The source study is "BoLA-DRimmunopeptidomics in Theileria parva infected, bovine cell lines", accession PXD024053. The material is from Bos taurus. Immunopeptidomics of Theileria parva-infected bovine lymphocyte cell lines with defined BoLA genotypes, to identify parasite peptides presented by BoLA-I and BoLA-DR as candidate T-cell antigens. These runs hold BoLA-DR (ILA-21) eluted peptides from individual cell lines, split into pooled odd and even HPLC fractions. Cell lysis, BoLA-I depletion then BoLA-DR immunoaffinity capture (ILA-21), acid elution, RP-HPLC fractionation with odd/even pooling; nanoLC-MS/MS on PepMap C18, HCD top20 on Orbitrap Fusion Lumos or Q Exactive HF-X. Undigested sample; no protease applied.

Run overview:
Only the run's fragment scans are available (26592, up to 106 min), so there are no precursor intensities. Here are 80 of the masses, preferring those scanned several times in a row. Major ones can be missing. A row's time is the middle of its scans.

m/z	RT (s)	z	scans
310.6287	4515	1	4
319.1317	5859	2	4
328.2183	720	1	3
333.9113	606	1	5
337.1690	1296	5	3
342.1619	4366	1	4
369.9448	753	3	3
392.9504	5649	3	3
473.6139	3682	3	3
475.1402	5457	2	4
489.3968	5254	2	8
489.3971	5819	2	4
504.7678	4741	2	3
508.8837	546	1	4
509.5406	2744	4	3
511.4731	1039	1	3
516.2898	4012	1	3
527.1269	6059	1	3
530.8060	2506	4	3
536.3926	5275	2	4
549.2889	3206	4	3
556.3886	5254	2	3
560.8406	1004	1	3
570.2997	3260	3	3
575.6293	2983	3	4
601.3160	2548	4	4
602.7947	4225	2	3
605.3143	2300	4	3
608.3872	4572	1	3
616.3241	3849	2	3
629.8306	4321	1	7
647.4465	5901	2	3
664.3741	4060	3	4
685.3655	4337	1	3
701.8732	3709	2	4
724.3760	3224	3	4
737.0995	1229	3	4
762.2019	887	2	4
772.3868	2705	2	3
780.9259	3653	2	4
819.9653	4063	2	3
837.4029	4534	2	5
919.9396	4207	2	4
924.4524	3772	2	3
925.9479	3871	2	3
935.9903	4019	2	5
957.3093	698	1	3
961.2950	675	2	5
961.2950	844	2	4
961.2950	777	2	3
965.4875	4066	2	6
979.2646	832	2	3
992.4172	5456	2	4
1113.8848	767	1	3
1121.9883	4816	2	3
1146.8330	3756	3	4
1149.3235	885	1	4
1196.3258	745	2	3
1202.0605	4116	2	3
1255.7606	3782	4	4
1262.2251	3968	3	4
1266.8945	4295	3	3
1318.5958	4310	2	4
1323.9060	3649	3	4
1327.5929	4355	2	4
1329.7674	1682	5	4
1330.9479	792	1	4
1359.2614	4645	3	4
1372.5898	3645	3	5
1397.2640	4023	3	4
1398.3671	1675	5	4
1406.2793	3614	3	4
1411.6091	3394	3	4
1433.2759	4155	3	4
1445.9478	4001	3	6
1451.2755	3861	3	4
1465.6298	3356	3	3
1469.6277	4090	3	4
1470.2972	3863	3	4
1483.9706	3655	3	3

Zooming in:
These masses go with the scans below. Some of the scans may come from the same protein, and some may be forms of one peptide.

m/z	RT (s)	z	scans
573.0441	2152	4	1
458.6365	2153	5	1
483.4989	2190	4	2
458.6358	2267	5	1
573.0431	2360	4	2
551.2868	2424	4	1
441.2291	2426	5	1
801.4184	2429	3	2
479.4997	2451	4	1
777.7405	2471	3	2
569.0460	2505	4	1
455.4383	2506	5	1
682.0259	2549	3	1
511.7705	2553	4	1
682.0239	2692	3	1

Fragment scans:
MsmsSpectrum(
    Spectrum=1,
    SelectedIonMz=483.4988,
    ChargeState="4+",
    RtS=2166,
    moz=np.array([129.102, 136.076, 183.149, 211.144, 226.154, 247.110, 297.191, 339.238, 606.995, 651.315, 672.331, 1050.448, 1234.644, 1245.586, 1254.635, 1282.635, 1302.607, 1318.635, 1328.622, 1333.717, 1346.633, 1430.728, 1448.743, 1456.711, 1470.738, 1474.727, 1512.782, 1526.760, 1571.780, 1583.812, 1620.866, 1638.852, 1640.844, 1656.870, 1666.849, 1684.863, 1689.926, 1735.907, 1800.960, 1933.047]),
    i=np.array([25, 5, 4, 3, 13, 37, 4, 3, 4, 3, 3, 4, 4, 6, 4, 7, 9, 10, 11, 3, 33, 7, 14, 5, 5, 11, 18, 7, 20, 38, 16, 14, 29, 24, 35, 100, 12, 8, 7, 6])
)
Top candidate: LPKPAKPMSQM[Oxidation]RMATPM - 45%; LPKPAKPMSQMRM[Oxidation]ATPM - 25%; LPKPAKPM[Oxidation]SQMRMATPM - 15%
Positional isomers that this scan does not fully resolve.
Fragment matches for the first candidate:
* 247.11 = y2+
* 211.14 = b2+
* 339.24 = b3+
* 1512.78 = b13+
* 1583.81 = b14+
* 1684.86 = b15+
* 1050.45 = y9-H2O+
* 1620.87 = b15-CH4SO+
* 1666.85 = b15-H2O+
* 183.15 = a2+
* 1656.87 = a15+
* 226.15 = internal-PK
* 297.19 = internal-KPA

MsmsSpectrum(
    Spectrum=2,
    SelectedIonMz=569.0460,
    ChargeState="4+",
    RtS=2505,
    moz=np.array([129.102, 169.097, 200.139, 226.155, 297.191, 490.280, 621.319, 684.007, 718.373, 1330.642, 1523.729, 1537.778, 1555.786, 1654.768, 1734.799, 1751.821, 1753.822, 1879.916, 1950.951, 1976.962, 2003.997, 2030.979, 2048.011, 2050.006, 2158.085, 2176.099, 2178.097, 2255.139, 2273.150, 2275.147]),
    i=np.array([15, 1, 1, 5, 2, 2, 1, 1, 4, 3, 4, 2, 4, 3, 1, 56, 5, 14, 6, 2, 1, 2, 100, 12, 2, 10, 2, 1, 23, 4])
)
Top candidate: PKPAKPMSQMRMATPMLMRA - 99%
Fragment matches:
* 490.28 = y4+
* 621.32 = y5+
* 718.37 = y6+
* 1523.73 = y13+
* 1654.77 = y14+
* 1751.82 = y15+
* 1879.92 = y16+
* 1950.95 = y17+
* 2048.01 = y18+
* 2176.10 = y19+
* 226.16 = b2+
* 1555.79 = b14+
* 1734.80 = y15-NH3+
* 2030.98 = y18-NH3+
* 2158.09 = y19-H2O+
* 1537.78 = b14-H2O+
* 2273.15 = precursor+
* 169.10 = internal-PA
* 200.14 = internal-AK
* 297.19 = internal-KPA

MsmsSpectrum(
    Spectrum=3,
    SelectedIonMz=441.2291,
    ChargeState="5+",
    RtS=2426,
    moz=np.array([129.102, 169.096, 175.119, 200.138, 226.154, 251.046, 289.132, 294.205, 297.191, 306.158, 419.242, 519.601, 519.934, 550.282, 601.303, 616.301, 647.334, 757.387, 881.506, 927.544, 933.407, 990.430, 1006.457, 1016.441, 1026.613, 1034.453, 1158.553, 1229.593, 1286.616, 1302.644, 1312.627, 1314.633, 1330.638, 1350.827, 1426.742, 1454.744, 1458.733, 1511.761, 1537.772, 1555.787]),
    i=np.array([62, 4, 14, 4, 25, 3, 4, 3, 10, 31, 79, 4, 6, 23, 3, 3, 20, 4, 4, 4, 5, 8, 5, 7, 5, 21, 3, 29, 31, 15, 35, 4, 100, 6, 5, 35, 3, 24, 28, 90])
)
Compared with scan 2, this peptide measures about 71.05 Da lighter. Recurring here: scan 2's b2+ and b14+. Shifted by that mass: scan 2's y4+ to 419.24 (y3+ here), y5+ to 550.28 (y4+ here), y6+ to 647.33 (y5+ here).
Top candidate: PKPAKPMSQMRMATPMLMR - 90%
Fragment matches:
* 175.12 = y1+
* 306.16 = y2+
* 419.24 = y3+
* 550.28 = y4+
* 647.33 = y5+
* 226.15 = b2+
* 1454.74 = b13+
* 1555.79 = b14+
* 289.13 = y2-NH3+
* 1537.77 = b14-H2O+
* 1426.74 = a13+
* 169.10 = internal-PA
* 200.14 = internal-AK
* 297.19 = internal-KPA

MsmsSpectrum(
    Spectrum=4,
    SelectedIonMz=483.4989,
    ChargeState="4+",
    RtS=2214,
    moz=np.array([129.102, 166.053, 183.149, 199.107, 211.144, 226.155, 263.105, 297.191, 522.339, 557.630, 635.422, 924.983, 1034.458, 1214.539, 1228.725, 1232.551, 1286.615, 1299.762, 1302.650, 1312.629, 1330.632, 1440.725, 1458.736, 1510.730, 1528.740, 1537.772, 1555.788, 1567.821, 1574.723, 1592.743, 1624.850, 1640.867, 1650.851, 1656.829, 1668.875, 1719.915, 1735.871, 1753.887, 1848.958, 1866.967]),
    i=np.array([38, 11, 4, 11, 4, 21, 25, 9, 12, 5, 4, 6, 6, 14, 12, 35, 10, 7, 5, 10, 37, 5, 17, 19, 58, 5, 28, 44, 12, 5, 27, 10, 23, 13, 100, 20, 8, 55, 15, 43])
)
Top candidate: LPKPAKPMSQMRMATPM[Oxidation] - 90%
Fragment matches:
* 166.05 = y1+
* 263.11 = y2+
* 1592.74 = y14+
* 211.14 = b2+
* 635.42 = b6+
* 1567.82 = b14+
* 1668.88 = b15+
* 199.11 = y2-CH4SO+
* 1232.55 = y11-CH4SO+
* 1528.74 = y14-CH4SO+
* 1574.72 = y14-H2O+
* 1656.83 = y15-CH4SO+
* 1753.89 = y16-CH4SO+
* 1650.85 = b15-H2O+
* 183.15 = a2+
* 1640.87 = a15+
* 297.19 = internal-KPA
* 522.34 = internal-PKPAK

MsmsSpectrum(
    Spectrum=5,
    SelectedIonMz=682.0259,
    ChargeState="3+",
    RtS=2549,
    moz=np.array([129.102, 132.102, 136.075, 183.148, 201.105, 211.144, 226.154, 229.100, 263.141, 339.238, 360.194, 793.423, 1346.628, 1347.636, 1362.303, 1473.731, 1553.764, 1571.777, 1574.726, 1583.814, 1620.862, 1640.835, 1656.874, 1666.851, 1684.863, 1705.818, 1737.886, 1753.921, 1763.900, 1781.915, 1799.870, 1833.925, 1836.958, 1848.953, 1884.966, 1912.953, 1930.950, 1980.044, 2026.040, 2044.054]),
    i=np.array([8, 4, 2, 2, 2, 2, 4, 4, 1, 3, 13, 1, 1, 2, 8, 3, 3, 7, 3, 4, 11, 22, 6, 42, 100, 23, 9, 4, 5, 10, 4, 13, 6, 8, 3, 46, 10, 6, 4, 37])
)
Top candidate: LPKPAKPM[Oxidation]SQMRMATPML - 35%; LPKPAKPMSQM[Oxidation]RMATPML - 35%; LPKPAKPMSQMRM[Oxidation]ATPML - 20%
Positional isomers that this scan does not fully resolve.
Fragment matches for the first candidate:
* 132.10 = y1+
* 263.14 = y2+
* 360.19 = y3+
* 1705.82 = y15+
* 1833.93 = y16+
* 1930.95 = y17+
* 211.14 = b2+
* 339.24 = b3+
* 1583.81 = b14+
* 1684.86 = b15+
* 1781.92 = b16+
* 1912.95 = b17+
* 1473.73 = y13-CH4SO+
* 1620.86 = b15-CH4SO+
* 1666.85 = b15-H2O+
* 1763.90 = b16-H2O+
* 1848.95 = b17-CH4SO+
* 183.15 = a2+
* 1656.87 = a15+
* 1753.92 = a16+
* 1884.97 = a17+
* 2044.05 = precursor+
* 201.11 = internal-PM-CO
* 226.15 = internal-PK
* 229.10 = internal-PM

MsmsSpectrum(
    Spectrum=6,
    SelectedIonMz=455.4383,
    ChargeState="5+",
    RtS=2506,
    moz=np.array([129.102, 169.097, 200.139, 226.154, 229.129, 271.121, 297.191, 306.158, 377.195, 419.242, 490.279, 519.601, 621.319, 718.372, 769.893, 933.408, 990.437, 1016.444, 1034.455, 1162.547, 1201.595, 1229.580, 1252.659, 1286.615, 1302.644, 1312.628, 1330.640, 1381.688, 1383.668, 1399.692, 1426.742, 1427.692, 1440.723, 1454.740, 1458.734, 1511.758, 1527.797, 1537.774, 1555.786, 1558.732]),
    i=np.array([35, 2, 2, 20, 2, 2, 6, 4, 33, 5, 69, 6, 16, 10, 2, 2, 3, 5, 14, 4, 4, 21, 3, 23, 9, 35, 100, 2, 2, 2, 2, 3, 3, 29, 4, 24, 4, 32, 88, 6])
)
The same neutral mass as scan 2, in a different charge state and at about the same time. Recurring here: that scan's b2+, b14+, y4+, y5+ and y6+.
Top candidate: PKPAKPMSQMRMATPMLMRA - 90%
Fragment matches:
* 377.20 = y3+
* 490.28 = y4+
* 621.32 = y5+
* 718.37 = y6+
* 226.15 = b2+
* 1252.66 = b11+
* 1454.74 = b13+
* 1555.79 = b14+
* 229.13 = y2-NH3+
* 1537.77 = b14-H2O+
* 1426.74 = a13+
* 1527.80 = a14+
* 169.10 = internal-PA
* 200.14 = internal-AK
* 297.19 = internal-KPA

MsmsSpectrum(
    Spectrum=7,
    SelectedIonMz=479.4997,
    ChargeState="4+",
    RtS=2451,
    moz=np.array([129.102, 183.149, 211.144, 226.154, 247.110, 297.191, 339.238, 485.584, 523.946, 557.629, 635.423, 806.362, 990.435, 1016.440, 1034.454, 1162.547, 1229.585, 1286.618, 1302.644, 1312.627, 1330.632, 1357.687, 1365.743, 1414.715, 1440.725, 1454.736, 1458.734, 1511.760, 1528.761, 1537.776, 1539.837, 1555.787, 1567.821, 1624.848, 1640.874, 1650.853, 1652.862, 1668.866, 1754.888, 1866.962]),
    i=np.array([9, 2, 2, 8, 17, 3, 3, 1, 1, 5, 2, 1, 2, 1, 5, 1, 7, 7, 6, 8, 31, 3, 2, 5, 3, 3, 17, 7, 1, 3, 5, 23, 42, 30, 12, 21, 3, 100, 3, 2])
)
Relative to scan 4, the neutral mass is about 16.00 Da lighter. Shared peaks include scan 4's b2+, b6+, b14+ and b15+. Moved by the same mass: that scan's y2+ to 247.11.
Top candidate: LPKPAKPMSQMRMATPM - 90%
Fragment matches:
* 247.11 = y2+
* 211.14 = b2+
* 339.24 = b3+
* 635.42 = b6+
* 1365.74 = b12+
* 1567.82 = b14+
* 1668.87 = b15+
* 1034.45 = y9-H2O+
* 1650.85 = b15-H2O+
* 183.15 = a2+
* 1640.87 = a15+
* 226.15 = internal-PK
* 297.19 = internal-KPA

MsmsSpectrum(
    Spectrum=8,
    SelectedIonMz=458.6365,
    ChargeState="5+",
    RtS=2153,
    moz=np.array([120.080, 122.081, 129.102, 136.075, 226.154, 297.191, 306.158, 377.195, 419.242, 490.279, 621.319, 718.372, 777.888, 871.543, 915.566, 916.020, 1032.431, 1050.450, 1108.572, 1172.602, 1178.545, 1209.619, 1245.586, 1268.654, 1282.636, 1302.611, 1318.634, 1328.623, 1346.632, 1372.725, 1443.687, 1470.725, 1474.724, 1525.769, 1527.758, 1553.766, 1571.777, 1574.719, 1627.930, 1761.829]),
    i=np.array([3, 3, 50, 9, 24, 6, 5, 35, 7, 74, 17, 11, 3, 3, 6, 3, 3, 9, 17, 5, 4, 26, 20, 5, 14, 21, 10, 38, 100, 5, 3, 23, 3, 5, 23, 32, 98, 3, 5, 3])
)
Top candidate: PKPAKPMSQM[Oxidation]RMATPMLMRA - 35%; PKPAKPM[Oxidation]SQMRMATPMLMRA - 30%; PKPAKPMSQMRM[Oxidation]ATPMLMRA - 20%
Positional isomers that this scan does not fully resolve.
Fragment matches for the first candidate:
* 377.20 = y3+
* 490.28 = y4+
* 621.32 = y5+
* 718.37 = y6+
* 226.15 = b2+
* 1268.65 = b11+
* 1470.73 = b13+
* 1571.78 = b14+
* 1553.77 = b14-H2O+
* 297.19 = internal-KPA

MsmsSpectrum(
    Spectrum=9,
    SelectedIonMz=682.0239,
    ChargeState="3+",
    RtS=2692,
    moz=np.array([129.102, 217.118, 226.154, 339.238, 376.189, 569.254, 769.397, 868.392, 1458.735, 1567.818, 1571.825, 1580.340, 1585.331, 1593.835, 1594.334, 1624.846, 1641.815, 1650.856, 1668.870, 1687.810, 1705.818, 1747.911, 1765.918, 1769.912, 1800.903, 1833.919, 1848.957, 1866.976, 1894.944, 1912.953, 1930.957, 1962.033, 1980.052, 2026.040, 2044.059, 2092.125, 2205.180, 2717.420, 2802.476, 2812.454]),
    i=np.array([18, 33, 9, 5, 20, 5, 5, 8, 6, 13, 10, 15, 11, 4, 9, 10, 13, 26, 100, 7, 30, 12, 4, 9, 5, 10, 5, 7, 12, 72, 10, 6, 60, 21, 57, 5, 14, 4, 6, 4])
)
Against scan 4, the neutral mass is about 113.08 Da heavier. Recurring here: that scan's b14+ and b15+. Moved by the same mass: that scan's y2+ to 376.19 (y3+ here), y14+ to 1705.82 (y15+ here).
Top candidate: LPKPAKPMSQMRMATPM[Oxidation]L - 90%
Fragment matches:
* 376.19 = y3+
* 1705.82 = y15+
* 1833.92 = y16+
* 1930.96 = y17+
* 339.24 = b3+
* 1567.82 = b14+
* 1668.87 = b15+
* 1765.92 = b16+
* 1912.95 = b17+
* 1641.82 = y15-CH4SO+
* 1687.81 = y15-H2O+
* 1769.91 = y16-CH4SO+
* 1866.98 = y17-CH4SO+
* 1650.86 = b15-H2O+
* 1747.91 = b16-H2O+
* 1848.96 = b17-CH4SO+
* 1894.94 = b17-H2O+
* 2044.06 = precursor+
* 226.15 = internal-PK

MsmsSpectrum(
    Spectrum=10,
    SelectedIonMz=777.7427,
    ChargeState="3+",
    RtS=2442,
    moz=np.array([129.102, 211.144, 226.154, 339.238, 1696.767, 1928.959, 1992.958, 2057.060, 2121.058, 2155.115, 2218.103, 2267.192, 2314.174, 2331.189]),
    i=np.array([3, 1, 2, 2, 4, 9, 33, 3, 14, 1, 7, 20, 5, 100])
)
Top candidate: LPKPAKPMSQMRMATPM[Oxidation]LMR - 15%; LPKPAKPMSQMRM[Oxidation]ATPMLMR - 10%; LPKPAKPMSQMRMATPMLM[Oxidation]R - 10%; LPKPAKPMSQM[Oxidation]RMATPMLMR - 10%
Positional isomers that this scan does not fully resolve.
Fragment matches for the first candidate:
* 1696.77 = y14+
* 1992.96 = y17+
* 2121.06 = y18+
* 2218.10 = y19+
* 211.14 = b2+
* 339.24 = b3+
* 1928.96 = y17-CH4SO+
* 2057.06 = y18-CH4SO+
* 2331.19 = precursor+

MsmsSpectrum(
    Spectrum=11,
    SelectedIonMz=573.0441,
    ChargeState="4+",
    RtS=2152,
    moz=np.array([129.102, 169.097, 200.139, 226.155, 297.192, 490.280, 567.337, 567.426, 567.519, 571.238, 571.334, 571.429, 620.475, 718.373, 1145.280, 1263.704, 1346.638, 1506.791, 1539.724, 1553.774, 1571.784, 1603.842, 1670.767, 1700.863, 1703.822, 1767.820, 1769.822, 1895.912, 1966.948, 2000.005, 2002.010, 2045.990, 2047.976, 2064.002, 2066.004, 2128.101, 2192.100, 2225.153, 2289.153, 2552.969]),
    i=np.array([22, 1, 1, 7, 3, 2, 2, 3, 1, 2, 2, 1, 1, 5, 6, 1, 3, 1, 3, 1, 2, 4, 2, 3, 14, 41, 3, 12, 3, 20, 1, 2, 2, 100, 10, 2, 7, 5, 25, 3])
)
Top candidate: PKPAKPMSQMRM[Oxidation]ATPMLMRA - 45%; PKPAKPMSQM[Oxidation]RMATPMLMRA - 40%; PKPAKPM[Oxidation]SQMRMATPMLMRA - 5%
Positional isomers that this scan does not fully resolve.
Fragment matches for the first candidate:
* 490.28 = y4+
* 718.37 = y6+
* 1539.72 = y13+
* 1670.77 = y14+
* 1767.82 = y15+
* 1895.91 = y16+
* 1966.95 = y17+
* 2064.00 = y18+
* 2192.10 = y19+
* 226.16 = b2+
* 1571.78 = b14+
* 1703.82 = y15-CH4SO+
* 2000.01 = y18-CH4SO+
* 2045.99 = y18-H2O+
* 2128.10 = y19-CH4SO+
* 1553.77 = b14-H2O+
* 2289.15 = precursor+
* 169.10 = internal-PA
* 200.14 = internal-AK
* 297.19 = internal-KPA

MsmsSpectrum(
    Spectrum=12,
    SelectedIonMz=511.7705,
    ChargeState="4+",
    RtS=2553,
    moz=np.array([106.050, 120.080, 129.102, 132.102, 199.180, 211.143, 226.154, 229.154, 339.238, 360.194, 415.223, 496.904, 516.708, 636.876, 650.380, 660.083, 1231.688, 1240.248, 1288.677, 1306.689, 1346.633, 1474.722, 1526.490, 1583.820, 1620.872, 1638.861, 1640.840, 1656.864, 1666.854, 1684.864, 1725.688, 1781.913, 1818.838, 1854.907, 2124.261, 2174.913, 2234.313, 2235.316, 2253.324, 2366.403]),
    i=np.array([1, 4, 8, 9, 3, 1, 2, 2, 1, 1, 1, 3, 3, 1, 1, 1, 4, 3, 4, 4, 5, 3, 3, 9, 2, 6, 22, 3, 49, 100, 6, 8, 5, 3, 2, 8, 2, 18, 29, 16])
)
Top candidate: LPKPAKPM[Oxidation]SQMRMATPML - 40%; LPKPAKPMSQM[Oxidation]RMATPML - 30%; LPKPAKPMSQMRM[Oxidation]ATPML - 20%
Positional isomers that this scan does not fully resolve.
Fragment matches for the first candidate:
* 132.10 = y1+
* 360.19 = y3+
* 211.14 = b2+
* 339.24 = b3+
* 1583.82 = b14+
* 1684.86 = b15+
* 1781.91 = b16+
* 1620.87 = b15-CH4SO+
* 1666.85 = b15-H2O+
* 1656.86 = a15+
* 226.15 = internal-PK

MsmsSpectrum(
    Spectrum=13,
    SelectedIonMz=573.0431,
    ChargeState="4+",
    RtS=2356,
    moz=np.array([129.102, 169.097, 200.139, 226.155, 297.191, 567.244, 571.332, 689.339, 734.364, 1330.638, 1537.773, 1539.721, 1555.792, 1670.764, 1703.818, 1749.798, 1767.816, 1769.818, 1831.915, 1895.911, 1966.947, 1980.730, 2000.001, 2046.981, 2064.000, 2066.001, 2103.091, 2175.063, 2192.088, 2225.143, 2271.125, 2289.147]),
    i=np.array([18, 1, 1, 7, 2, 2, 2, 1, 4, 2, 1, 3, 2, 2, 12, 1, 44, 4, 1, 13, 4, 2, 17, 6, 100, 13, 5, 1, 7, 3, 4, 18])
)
Compared with scan 6, the neutral mass is about 15.99 Da heavier. Shared peaks include scan 6's b2+ and b14+. Moved by the same mass: that scan's y6+ to 734.36.
Top candidate: PKPAKPMSQMRMATPM[Oxidation]LMRA - 50%; PKPAKPMSQMRMATPMLM[Oxidation]RA - 40%
Positional isomers that this scan does not fully resolve.
Fragment matches for the first candidate:
* 734.36 = y6+
* 1539.72 = y13+
* 1670.76 = y14+
* 1767.82 = y15+
* 1895.91 = y16+
* 1966.95 = y17+
* 2064.00 = y18+
* 2192.09 = y19+
* 226.16 = b2+
* 1555.79 = b14+
* 1703.82 = y15-CH4SO+
* 1749.80 = y15-H2O+
* 1831.92 = y16-CH4SO+
* 2000.00 = y18-CH4SO+
* 2046.98 = y18-NH3+
* 2175.06 = y19-NH3+
* 1537.77 = b14-H2O+
* 2289.15 = precursor+
* 169.10 = internal-PA
* 200.14 = internal-AK
* 297.19 = internal-KPA

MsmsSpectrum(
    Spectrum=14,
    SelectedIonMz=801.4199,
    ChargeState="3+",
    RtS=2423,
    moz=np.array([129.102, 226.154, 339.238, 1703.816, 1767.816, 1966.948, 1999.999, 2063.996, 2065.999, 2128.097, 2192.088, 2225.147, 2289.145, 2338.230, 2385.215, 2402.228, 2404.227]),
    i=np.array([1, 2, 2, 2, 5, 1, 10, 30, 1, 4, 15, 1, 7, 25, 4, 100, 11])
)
Top candidate: LPKPAKPMSQMRMATPM[Oxidation]LMRA - 25%; LPKPAKPMSQMRM[Oxidation]ATPMLMRA - 20%; LPKPAKPMSQMRMATPMLM[Oxidation]RA - 15%; LPKPAKPMSQM[Oxidation]RMATPMLMRA - 15%
Positional isomers that this scan does not fully resolve.
Fragment matches for the first candidate:
* 1767.82 = y15+
* 1966.95 = y17+
* 2064.00 = y18+
* 2192.09 = y19+
* 2289.15 = y20+
* 339.24 = b3+
* 1703.82 = y15-CH4SO+
* 2000.00 = y18-CH4SO+
* 2128.10 = y19-CH4SO+
* 2225.15 = y20-CH4SO+
* 2402.23 = precursor+

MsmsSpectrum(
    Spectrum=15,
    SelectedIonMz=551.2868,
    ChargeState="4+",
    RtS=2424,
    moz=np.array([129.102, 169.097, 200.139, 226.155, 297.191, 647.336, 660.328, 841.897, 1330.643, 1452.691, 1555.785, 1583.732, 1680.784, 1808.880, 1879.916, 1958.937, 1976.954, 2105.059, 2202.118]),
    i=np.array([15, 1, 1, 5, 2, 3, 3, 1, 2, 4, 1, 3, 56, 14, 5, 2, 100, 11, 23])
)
Same neutral mass as scan 3, at another charge and at about the same time. Shared peaks include scan 3's b2+, b14+ and y5+.
Top candidate: PKPAKPMSQMRMATPMLMR - 90%
Fragment matches:
* 647.34 = y5+
* 1452.69 = y12+
* 1583.73 = y13+
* 1680.78 = y14+
* 1808.88 = y15+
* 1879.92 = y16+
* 1976.95 = y17+
* 2105.06 = y18+
* 226.16 = b2+
* 1555.79 = b14+
* 2202.12 = precursor+
* 169.10 = internal-PA
* 200.14 = internal-AK
* 297.19 = internal-KPA

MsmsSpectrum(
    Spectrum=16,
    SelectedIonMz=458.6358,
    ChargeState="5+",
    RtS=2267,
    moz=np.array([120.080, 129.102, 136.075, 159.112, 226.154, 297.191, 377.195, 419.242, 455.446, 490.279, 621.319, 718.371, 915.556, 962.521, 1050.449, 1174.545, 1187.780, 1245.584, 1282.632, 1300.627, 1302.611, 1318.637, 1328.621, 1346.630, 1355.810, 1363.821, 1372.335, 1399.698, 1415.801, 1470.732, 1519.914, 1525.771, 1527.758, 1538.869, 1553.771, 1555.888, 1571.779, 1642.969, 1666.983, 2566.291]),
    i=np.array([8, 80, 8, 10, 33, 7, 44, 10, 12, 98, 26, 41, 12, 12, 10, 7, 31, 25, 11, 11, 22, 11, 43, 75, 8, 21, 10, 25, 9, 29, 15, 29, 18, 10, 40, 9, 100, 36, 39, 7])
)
Top candidate: PKPAKPMSQM[Oxidation]RMATPMLMRA - 45%; PKPAKPMSQMRM[Oxidation]ATPMLMRA - 25%; PKPAKPM[Oxidation]SQMRMATPMLMRA - 20%
Positional isomers that this scan does not fully resolve.
Fragment matches for the first candidate:
* 377.20 = y3+
* 490.28 = y4+
* 621.32 = y5+
* 718.37 = y6+
* 226.15 = b2+
* 1399.70 = b12+
* 1470.73 = b13+
* 1571.78 = b14+
* 1553.77 = b14-H2O+
* 297.19 = internal-KPA

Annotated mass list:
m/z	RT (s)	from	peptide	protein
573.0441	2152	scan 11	PKPAKPMSQMRM[Oxidation]ATPMLMRA (site uncertain)	CD74
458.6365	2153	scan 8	PKPAKPMSQM[Oxidation]RMATPMLMRA (site uncertain)	CD74
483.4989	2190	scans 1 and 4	LPKPAKPMSQMRMATPM[Oxidation]	CD74
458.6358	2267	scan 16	PKPAKPMSQM[Oxidation]RMATPMLMRA (site uncertain)	CD74
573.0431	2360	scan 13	PKPAKPMSQMRMATPM[Oxidation]LMRA (site uncertain)	CD74
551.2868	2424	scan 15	PKPAKPMSQMRMATPMLMR	CD74
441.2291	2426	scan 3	PKPAKPMSQMRMATPMLMR	CD74
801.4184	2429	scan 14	LPKPAKPMSQMRMATPM[Oxidation]LMRA (only a guess)	CD74, if the peptide is right
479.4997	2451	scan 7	LPKPAKPMSQMRMATPM	CD74
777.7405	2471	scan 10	LPKPAKPMSQMRMATPM[Oxidation]LMR (only a guess)	CD74, if the peptide is right
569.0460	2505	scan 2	PKPAKPMSQMRMATPMLMRA	CD74
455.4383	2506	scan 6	PKPAKPMSQMRMATPMLMRA	CD74
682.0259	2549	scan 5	LPKPAKPM[Oxidation]SQMRMATPML (site uncertain)	CD74
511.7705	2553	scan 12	LPKPAKPM[Oxidation]SQMRMATPML (site uncertain)	CD74
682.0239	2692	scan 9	LPKPAKPMSQMRMATPM[Oxidation]L	CD74

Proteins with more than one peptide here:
- Scans 1, 2, 3, 4, 5, 6, 7, 8, 9, 11, 12, 13, 15 and 16: 4 peptides of Ia antigen-associated invariant chain (CD74, A0A3Q1MEG8). These scans cover residues 81-101 of its 268 residues. Scans 10 and 14 may belong here too.